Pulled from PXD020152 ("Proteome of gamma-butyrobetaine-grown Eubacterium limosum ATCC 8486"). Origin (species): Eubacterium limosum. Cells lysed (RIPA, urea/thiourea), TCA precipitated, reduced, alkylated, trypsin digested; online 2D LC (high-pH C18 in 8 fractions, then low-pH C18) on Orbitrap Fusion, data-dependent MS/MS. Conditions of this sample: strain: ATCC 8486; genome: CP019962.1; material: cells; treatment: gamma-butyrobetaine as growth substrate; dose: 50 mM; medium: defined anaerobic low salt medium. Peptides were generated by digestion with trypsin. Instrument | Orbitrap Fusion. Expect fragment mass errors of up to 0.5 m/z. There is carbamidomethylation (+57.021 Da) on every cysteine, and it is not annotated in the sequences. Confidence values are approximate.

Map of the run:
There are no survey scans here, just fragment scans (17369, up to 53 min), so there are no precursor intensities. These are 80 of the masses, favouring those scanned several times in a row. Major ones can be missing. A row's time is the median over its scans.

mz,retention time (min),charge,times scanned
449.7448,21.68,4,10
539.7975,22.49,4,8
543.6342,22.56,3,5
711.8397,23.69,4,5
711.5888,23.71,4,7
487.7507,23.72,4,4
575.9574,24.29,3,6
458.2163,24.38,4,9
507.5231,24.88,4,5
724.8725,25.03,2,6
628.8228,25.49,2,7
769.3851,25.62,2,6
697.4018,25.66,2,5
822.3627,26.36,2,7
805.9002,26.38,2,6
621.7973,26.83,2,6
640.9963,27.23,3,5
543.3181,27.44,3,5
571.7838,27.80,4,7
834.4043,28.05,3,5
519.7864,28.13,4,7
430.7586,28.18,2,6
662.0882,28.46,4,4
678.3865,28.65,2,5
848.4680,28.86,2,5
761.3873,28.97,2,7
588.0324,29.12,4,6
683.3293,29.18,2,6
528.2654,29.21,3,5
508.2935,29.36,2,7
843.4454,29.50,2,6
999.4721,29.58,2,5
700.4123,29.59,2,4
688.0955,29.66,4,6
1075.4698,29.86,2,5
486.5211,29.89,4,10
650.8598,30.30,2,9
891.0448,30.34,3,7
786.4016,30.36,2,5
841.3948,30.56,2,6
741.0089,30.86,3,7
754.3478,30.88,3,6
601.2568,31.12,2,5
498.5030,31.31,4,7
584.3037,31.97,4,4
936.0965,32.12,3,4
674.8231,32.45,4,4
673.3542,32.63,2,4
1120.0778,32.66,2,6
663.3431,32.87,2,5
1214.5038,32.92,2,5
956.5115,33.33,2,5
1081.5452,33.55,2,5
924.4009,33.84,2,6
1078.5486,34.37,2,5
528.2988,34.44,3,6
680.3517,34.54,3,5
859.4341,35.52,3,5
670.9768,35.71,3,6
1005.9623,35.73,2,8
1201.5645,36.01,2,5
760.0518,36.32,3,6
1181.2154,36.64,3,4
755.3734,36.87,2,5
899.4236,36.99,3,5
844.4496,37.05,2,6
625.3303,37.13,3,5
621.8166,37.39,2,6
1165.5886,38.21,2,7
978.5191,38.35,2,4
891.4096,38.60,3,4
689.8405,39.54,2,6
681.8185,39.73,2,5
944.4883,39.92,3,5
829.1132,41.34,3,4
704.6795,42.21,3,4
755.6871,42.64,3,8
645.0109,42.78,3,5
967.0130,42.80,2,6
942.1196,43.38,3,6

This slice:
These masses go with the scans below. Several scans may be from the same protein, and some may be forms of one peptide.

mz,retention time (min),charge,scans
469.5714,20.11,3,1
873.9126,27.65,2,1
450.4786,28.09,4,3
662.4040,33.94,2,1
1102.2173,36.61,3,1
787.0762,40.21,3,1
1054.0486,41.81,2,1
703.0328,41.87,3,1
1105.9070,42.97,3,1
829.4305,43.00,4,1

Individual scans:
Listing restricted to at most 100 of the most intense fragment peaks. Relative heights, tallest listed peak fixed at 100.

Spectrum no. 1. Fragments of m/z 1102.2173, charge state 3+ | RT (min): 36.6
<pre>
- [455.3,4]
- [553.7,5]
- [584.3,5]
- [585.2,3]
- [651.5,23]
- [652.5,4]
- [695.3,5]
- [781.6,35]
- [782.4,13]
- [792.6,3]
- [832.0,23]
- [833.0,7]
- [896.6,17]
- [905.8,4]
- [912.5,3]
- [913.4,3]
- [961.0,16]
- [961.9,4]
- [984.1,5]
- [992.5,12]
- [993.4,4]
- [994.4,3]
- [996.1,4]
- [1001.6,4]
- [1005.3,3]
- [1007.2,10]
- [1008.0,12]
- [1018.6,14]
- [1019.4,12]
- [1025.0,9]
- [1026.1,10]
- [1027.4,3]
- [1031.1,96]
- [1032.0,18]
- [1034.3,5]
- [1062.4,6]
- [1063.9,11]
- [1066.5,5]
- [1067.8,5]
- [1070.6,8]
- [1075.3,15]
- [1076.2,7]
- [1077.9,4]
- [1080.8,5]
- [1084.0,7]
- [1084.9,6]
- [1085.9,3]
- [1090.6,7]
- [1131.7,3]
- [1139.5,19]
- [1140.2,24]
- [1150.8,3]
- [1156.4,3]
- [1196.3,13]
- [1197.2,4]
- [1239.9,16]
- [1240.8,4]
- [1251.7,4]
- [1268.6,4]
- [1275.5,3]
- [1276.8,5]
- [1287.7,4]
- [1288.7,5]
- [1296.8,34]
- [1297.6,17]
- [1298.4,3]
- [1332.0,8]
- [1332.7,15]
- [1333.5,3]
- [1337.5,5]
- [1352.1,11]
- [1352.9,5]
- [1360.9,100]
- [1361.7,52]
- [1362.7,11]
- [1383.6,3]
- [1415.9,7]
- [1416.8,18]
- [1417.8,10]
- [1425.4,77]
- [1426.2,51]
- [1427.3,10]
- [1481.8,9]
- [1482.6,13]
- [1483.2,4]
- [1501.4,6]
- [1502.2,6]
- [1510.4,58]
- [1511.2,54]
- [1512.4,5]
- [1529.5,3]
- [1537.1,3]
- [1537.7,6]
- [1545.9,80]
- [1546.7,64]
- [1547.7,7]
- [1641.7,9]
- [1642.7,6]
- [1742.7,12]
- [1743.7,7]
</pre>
Ion assignments:
455.3 b5
584.3 b6
651.5 y11++
695.3 b8-NH3
781.6 y13++
832.0 y14++
896.6 y15++
961.0 y16++
992.5 y8
993.4 y8 13C
1007.2 y27+++
1018.6 y17++
1031.1 y28+++
1063.9 y29+++
1075.3 y18++
1139.5 y19++
1196.3 y20++
1239.9 y21++
1251.7 b13-NH3
1268.6 b13
1296.8 y22++
1352.1 y24-NH3++ or y24-H2O++
1360.9 y24++
1383.6 b14
1425.4 y25++
1481.8 y26++
1510.4 y27++
1545.9 y28++
1641.7 b16
1642.7 b16 13C
1742.7 b17
1743.7 b17 13C
Assignment: NVAGLEGANSIELDEETPYPVISLMEEQKK isolated at M+1 (99%)
Source protein: CTP synthase (pyrG, A0AAC9QYV7)

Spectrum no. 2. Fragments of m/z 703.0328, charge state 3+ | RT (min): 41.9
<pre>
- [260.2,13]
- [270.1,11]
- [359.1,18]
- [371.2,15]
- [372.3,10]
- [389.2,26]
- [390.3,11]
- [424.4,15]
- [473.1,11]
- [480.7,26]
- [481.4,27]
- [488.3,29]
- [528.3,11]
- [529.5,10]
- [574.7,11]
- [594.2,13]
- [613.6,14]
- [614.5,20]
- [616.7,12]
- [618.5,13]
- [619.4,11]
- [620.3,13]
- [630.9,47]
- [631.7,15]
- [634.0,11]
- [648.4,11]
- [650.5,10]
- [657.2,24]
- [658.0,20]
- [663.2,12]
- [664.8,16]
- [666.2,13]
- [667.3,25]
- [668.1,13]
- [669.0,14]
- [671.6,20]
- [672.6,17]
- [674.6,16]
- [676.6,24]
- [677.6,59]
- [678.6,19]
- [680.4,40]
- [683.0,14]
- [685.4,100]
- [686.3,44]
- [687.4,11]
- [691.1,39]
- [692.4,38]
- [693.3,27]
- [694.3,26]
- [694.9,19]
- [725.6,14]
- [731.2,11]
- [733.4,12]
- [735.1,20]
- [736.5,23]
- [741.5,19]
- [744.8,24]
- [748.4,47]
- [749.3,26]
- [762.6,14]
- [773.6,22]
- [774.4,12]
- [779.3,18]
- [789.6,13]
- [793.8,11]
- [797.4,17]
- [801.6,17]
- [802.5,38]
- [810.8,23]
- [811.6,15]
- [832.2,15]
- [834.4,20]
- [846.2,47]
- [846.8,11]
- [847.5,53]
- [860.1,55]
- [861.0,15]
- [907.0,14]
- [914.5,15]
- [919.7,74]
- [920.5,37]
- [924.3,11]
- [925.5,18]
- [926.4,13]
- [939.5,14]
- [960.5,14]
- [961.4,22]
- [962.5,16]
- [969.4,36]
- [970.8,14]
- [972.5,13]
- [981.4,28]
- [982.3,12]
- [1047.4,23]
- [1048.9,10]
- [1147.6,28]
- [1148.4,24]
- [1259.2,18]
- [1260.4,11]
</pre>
Ion assignments:
260.2 y2
270.1 b3
389.2 y3
488.3 y4
619.4 y5
630.9 b13++
664.8 y12++
680.4 b14++
692.4 b7
748.4 y6
749.3 y6 13C
779.3 b8
802.5 y15++
846.2 y16++
847.5 y7
860.1 b17++
919.7 y17++
960.5 y8
969.4 y18++
1147.6 b12
1148.4 b12 13C
Assignment: GLVFSGMSPDGVLVEMVELK (99%)
Source protein: CTP synthase (pyrG, A0AAC9QYV7)

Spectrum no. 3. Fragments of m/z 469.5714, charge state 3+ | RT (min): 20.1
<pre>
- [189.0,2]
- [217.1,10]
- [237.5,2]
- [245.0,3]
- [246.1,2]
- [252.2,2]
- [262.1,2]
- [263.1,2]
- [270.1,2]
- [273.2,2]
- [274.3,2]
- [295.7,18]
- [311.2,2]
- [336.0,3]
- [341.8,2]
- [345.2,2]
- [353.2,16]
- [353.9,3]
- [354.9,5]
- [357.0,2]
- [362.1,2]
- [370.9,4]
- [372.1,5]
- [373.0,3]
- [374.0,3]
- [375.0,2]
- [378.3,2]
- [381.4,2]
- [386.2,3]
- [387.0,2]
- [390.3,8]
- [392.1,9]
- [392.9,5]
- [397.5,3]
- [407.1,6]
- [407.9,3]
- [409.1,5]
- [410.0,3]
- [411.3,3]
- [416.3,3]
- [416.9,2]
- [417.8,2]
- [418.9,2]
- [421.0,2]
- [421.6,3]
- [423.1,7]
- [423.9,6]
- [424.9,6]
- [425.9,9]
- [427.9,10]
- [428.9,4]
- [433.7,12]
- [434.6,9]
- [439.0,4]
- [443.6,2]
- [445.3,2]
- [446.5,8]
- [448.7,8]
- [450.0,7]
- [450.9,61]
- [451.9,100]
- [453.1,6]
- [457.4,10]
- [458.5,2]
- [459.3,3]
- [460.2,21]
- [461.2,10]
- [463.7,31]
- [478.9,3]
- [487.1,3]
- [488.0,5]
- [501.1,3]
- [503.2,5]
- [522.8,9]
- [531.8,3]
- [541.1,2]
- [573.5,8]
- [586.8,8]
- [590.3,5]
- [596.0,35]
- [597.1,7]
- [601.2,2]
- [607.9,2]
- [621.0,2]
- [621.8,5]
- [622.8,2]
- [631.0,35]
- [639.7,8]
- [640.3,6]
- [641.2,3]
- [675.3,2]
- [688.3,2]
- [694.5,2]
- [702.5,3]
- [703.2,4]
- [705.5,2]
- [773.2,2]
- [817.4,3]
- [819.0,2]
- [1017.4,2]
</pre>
Ion assignments:
217.1 b2
295.7 y5++
345.2 b3
353.2 y6++
390.3 y3
457.4 b4-NH3
458.5 b4-NH3 13C
463.7 precursor-H2O+++
522.8 y9-H2O++
590.3 y5
596.0 y10++
631.0 b11++
702.5 b6
705.5 y6
817.4 b7
1017.4 b9
Assignment: SEKEVEDSLKDK (99%)
Source protein: CTP synthase (pyrG, A0AAC9QYV7)

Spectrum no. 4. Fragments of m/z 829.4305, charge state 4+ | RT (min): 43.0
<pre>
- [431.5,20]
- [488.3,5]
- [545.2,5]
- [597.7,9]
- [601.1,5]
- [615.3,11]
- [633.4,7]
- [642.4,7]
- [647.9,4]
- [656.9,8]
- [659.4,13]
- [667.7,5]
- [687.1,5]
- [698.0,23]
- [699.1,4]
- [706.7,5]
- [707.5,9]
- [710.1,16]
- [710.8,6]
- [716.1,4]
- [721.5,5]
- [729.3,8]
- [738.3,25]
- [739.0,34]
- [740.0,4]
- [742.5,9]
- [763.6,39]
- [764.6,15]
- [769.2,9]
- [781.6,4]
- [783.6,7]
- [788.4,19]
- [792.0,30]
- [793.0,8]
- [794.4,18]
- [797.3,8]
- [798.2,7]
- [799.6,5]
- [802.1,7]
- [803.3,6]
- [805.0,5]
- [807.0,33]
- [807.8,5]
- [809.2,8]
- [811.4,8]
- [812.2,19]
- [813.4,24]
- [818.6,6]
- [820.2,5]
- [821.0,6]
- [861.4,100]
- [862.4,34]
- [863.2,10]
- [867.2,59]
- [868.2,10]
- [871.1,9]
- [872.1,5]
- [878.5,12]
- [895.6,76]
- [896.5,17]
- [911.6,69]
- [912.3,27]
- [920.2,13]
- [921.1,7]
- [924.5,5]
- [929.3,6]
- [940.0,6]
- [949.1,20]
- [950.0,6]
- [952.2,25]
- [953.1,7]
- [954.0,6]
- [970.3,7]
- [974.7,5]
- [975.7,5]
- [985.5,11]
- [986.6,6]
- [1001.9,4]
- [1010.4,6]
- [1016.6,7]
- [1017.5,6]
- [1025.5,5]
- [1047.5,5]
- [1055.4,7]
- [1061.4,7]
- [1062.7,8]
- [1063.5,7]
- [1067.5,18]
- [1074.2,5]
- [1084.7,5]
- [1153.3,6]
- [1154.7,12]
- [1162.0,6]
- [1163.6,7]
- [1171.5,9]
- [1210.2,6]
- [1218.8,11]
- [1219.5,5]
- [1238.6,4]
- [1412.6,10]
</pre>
Ion assignments:
431.5 y7++
488.3 y4
545.2 b6
659.4 b7
710.1 y12++
738.3 b8-H2O or y13++
763.6 b15++
792.0 b16++
811.4 b17-H2O++
861.4 y7
862.4 y7 13C
867.2 y16++
871.1 b18++
895.6 y17++
911.6 b19-H2O++
949.1 b20++
952.2 y18++
974.7 y8
1016.6 y19++
1067.5 y20++
1154.7 a12
1171.5 b24++
1218.8 b25-H2O++
1412.6 b14 or y27-H2O++
Assignment: VSESAANPDVVITEIGGTVGDIESLPYLEAIR (99%)
Source protein: CTP synthase (pyrG, A0AAC9QYV7)

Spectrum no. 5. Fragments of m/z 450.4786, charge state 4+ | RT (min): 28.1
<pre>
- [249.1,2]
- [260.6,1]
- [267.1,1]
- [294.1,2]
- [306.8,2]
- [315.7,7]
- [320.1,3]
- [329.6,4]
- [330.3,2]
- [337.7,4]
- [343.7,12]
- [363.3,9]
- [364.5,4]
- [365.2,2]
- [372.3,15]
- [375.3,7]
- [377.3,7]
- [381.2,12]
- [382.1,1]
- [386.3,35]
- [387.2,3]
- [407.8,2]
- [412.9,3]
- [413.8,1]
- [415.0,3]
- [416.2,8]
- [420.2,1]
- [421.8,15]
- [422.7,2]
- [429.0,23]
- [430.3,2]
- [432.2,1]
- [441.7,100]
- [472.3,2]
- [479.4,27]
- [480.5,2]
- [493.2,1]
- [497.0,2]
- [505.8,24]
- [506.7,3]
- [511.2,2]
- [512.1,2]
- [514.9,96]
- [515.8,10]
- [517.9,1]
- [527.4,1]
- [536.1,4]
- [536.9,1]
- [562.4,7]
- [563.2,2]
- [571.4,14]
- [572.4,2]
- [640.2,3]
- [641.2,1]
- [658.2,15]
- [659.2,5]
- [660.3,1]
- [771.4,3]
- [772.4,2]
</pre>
Ion assignments:
343.7 y9+++
381.2 y10+++
386.3 b6++
421.8 b7++
429.0 y7++
479.4 y8++ or y12+++
505.8 y9-H2O++ or y13-H2O+++
511.2 b4
514.9 y9++
571.4 y10++
658.2 b5
659.2 b5 13C
771.4 b6
772.4 b6 13C
Assignment: EHPFFIATQAHPEFK (99%)
Source protein: CTP synthase (pyrG, A0AAC9QYV7)

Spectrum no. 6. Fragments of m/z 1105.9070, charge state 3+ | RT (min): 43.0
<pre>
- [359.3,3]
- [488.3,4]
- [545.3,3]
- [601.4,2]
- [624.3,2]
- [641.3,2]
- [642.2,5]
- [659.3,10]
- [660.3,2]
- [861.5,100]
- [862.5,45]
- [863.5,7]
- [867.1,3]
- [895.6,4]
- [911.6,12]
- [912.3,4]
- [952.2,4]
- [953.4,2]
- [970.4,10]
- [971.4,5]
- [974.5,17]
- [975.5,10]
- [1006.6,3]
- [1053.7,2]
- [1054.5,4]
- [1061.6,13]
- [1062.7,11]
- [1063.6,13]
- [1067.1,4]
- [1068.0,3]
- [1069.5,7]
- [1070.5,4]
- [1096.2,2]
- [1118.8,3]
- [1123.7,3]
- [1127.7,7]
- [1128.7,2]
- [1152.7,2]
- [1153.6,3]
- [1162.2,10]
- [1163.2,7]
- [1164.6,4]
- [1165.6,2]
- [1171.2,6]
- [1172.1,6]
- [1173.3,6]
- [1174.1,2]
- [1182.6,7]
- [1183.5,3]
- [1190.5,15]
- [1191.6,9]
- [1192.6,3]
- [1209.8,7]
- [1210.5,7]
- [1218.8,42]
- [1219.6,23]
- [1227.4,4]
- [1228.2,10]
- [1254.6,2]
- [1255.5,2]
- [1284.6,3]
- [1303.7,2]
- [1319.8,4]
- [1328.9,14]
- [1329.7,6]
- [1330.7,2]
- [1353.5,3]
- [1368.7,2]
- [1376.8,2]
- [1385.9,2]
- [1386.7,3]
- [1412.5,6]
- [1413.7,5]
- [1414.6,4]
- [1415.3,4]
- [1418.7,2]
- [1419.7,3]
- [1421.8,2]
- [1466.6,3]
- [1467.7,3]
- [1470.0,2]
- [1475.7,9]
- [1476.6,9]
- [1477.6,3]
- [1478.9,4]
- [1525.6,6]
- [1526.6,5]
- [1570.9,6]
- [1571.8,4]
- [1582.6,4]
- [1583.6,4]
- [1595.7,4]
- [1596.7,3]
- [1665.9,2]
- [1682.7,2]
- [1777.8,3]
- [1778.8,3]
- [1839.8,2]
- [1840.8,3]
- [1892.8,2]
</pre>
Ion assignments:
359.3 y3
488.3 y4
545.3 b6
601.4 y5
642.2 b7-NH3
659.3 b7
660.3 b7 13C
861.5 y7
862.5 y7 13C
867.1 y16++
895.6 y17++
911.6 b19-H2O++
970.4 b10
971.4 b10 13C
974.5 y8
975.5 y8 13C
1006.6 b21++
1061.6 y9
1067.1 y20++
1069.5 b11
1070.5 b11 13C
1123.7 y21++
1127.7 b23++
1162.2 b24-H2O++
1171.2 b24++
1182.6 b12
1183.5 b12 13C
1190.5 y10
1191.6 y10 13C
1218.8 b25-H2O++
1303.7 y11
1328.9 y25++
1385.9 y26++
1418.7 y12
1475.7 y13
1476.6 y13 13C
1478.9 b29++
1525.6 b15
1526.6 b15 13C
1570.9 b31++
Assignment: VSESAANPDVVITEIGGTVGDIESLPYLEAIR isolated at M+1 (98%)
Source protein: CTP synthase (pyrG, A0AAC9QYV7)

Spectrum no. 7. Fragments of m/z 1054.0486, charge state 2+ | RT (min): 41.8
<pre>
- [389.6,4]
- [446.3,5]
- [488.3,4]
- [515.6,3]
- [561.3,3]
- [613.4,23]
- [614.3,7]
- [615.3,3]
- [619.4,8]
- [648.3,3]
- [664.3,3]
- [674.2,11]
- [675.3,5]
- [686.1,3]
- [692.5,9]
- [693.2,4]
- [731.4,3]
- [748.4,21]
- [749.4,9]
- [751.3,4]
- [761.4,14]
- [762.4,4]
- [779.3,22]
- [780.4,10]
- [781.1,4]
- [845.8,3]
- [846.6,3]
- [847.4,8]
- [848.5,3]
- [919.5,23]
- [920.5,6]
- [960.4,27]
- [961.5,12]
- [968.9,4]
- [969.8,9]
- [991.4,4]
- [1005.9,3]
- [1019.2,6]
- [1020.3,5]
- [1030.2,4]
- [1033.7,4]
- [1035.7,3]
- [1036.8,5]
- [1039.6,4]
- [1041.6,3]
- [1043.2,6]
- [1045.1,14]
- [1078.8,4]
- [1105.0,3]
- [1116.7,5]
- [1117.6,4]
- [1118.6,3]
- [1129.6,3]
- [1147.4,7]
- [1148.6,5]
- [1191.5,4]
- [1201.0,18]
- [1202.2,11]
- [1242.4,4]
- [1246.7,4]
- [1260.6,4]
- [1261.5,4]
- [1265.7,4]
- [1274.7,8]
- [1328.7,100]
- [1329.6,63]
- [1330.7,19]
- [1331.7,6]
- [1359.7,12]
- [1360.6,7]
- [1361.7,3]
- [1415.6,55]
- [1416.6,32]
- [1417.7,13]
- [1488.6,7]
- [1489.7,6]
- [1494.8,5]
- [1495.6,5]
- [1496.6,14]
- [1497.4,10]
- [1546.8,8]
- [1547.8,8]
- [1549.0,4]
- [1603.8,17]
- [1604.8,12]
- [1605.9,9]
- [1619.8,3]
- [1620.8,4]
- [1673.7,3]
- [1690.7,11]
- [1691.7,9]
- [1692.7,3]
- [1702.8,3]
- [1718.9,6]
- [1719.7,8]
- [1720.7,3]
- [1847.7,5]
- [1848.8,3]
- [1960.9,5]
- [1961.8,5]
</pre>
The same neutral mass as scan 2, at another charge and at about the same time. Recurring here: scan 2's b12, y4, y5, y6, y7, y8, y16++ and y17++.
Ion assignments:
488.3 y4
561.3 b6
619.4 y5
664.3 a7
674.2 b7-H2O
692.5 b7
731.4 y6-NH3
748.4 y6
749.4 y6 13C
751.3 a8
761.4 b8-H2O
762.4 b8-H2O 13C
779.3 b8
780.4 b8 13C
845.8 y16++
847.4 y7
848.5 y7 13C
919.5 y17++
960.4 y8
961.5 y8 13C
991.4 b10
1041.6 y9-H2O
1045.1 precursor-H2O++
1116.7 y10
1117.6 y10 13C
1129.6 b12-H2O
1147.4 b12
1148.6 b12 13C
1260.6 b13
1328.7 y12
1329.6 y12 13C
1359.7 b14
1360.6 b14 13C
1415.6 y13
1416.6 y13 13C
1488.6 b15
1489.7 b15 13C
1546.8 y14
1547.8 y14 13C
1603.8 y15
1604.8 y15 13C
1619.8 b16
1673.7 y16-NH3
1690.7 y16
1691.7 y16 13C
1718.9 b17
1719.7 b17 13C
1847.7 b18
1848.8 b18 13C
1960.9 b19
1961.8 b19 13C
Assignment: GLVFSGMSPDGVLVEMVELK (99%)
Source protein: CTP synthase (pyrG, A0AAC9QYV7)

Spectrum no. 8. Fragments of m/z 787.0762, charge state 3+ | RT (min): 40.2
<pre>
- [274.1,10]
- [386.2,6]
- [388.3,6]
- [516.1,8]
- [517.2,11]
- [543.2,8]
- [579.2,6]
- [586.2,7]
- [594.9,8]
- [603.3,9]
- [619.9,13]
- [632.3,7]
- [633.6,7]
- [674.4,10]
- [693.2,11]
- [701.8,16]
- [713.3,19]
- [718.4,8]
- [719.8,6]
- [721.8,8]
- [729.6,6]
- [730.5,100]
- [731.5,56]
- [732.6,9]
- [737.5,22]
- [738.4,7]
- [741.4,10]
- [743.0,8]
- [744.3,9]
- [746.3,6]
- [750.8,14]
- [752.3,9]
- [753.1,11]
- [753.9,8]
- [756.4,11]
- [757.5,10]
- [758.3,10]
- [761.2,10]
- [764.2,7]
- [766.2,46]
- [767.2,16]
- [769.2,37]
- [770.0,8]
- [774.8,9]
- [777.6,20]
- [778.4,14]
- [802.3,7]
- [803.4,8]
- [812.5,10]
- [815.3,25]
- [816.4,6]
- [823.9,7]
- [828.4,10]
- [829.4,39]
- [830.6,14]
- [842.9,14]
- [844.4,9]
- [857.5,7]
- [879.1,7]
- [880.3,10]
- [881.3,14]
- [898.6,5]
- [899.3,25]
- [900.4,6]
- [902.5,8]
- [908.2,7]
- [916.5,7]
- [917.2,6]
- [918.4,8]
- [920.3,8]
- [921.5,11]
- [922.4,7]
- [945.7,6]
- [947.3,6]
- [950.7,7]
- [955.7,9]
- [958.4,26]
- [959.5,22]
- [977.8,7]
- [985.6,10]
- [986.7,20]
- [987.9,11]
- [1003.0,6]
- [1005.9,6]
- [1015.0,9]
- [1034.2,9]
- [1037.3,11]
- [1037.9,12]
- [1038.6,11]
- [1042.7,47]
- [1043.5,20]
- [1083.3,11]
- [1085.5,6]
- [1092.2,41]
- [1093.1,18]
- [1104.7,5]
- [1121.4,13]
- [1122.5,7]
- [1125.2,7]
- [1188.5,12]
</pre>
Ion assignments:
619.9 b12++
701.8 b13++
713.3 b7
730.5 y6
731.5 y6 13C
766.2 b14++ or y13++
823.9 y14++
828.4 b8
829.4 y7
880.3 y15++
881.3 b9-H2O
899.3 b9
900.4 b9 13C
958.4 y8
1037.9 y18++
1042.7 b19++
1121.4 y9
Assignment: DAVVTNLDAPELYEVPLMLEK (99%)
Source protein: CTP synthase (pyrG, A0AAC9QYV7)

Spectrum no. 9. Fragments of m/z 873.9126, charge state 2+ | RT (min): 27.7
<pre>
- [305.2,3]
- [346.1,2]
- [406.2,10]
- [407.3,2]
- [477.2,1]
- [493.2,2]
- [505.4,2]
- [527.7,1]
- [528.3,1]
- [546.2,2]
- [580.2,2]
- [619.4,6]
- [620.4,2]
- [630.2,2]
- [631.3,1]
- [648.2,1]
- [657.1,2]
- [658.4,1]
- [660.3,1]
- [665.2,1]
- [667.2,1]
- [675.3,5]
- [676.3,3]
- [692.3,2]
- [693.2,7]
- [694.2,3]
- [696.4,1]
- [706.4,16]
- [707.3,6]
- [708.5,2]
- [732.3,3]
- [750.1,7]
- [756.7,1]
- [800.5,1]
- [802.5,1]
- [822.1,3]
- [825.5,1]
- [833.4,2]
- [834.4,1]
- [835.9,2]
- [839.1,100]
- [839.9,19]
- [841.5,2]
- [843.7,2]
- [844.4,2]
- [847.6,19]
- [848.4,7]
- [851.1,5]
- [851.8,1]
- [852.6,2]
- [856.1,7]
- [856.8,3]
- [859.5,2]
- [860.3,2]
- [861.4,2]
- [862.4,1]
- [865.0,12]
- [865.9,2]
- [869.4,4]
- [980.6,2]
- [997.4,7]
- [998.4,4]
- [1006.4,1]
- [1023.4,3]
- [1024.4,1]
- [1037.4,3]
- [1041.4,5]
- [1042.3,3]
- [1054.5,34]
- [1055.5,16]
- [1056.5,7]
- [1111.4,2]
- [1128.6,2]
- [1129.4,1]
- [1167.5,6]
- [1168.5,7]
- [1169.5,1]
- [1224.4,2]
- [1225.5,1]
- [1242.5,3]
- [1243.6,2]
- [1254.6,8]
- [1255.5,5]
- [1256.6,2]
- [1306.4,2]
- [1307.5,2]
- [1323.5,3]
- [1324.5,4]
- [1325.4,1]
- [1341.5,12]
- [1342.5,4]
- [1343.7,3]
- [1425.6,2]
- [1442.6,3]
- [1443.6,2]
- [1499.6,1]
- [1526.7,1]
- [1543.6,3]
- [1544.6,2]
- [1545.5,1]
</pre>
Ion assignments:
305.2 y3
346.1 b3-H2O
406.2 y4
407.3 y4 13C
493.2 b4
580.2 b5
619.4 y6
620.4 y6 13C
675.3 b6-H2O
676.3 b6-H2O 13C
693.2 b6
694.2 b6 13C
706.4 y7
707.3 y7 13C
732.3 b7-H2O
860.3 b8-H2O
865.0 precursor-H2O++
869.4 y8
997.4 y9
998.4 y9 13C
1023.4 b9-H2O
1037.4 y10-NH3
1041.4 b9
1042.3 b9 13C
1054.5 y10
1055.5 y10 13C
1128.6 b10
1129.4 b10 13C
1167.5 y11
1242.5 b11
1243.6 b11 13C
1254.6 y12
1255.5 y12 13C
1323.5 b12-H2O
1324.5 b12-NH3
1325.4 b12-NH3 13C
1341.5 b12
1342.5 b12 13C
1442.6 b13
1443.6 b13 13C
1543.6 b14
1544.6 b14 13C
Assignment: FTDESLGQYSNVTTGK (99%)
Source protein: CTP synthase (pyrG, A0AAC9QYV7)

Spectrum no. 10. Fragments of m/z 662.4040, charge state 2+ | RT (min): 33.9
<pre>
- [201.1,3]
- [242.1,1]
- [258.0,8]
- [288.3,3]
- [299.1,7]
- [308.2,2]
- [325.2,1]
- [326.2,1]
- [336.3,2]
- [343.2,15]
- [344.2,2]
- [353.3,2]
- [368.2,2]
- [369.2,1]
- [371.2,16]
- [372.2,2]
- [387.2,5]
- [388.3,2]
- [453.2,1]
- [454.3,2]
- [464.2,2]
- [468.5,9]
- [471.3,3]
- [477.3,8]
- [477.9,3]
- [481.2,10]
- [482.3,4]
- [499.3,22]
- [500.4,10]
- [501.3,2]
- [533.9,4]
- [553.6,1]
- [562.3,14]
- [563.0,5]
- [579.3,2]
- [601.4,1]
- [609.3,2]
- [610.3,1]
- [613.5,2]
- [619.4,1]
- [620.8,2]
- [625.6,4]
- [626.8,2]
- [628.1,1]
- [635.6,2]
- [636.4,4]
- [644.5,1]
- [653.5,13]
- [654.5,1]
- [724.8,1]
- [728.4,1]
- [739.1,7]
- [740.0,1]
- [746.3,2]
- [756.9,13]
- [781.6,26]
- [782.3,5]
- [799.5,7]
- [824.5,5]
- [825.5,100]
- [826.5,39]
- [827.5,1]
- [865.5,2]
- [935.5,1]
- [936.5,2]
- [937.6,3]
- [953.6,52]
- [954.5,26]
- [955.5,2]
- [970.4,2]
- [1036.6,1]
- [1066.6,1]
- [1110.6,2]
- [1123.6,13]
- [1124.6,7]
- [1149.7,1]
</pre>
Ion assignments:
201.1 b2
258.0 b3
288.3 y2
343.2 a4
353.3 b4-H2O
371.2 b4
372.2 b4 13C
387.2 y3
388.3 y3 13C
468.5 y8-H2O++
471.3 a5
477.3 y8++
481.2 b5-H2O
499.3 b5
500.4 y4
501.3 y4 13C
533.9 y9++
562.3 y10++
653.5 precursor-H2O++
824.5 b8
825.5 y7
826.5 y7 13C
936.5 y8-NH3
937.6 b9
953.6 y8
954.5 y8 13C
1123.6 y10
1124.6 y10 13C
Assignment: SIGIQPDIIVLR (99%)
Source protein: CTP synthase (pyrG, A0AAC9QYV7)

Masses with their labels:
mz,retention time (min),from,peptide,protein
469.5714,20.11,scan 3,SEKEVEDSLKDK,pyrG
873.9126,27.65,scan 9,FTDESLGQYSNVTTGK,pyrG
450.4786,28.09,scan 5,EHPFFIATQAHPEFK,pyrG
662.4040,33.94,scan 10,SIGIQPDIIVLR,pyrG
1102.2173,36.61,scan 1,NVAGLEGANSIELDEETPYPVISLMEEQKK isolated at M+1,pyrG
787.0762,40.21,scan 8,DAVVTNLDAPELYEVPLMLEK,pyrG
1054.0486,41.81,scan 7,GLVFSGMSPDGVLVEMVELK,pyrG
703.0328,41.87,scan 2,GLVFSGMSPDGVLVEMVELK,pyrG
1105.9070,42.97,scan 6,VSESAANPDVVITEIGGTVGDIESLPYLEAIR isolated at M+1,pyrG
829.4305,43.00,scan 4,VSESAANPDVVITEIGGTVGDIESLPYLEAIR,pyrG

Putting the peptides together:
- Scans 1, 2, 3, 4, 5, 6, 7, 8, 9 and 10: 8 peptides of CTP synthase (pyrG, A0AAC9QYV7). These scans cover residues 79-94, 130-161, 203-226, 236-256, 396-425 and 480-514 of its 540 residues.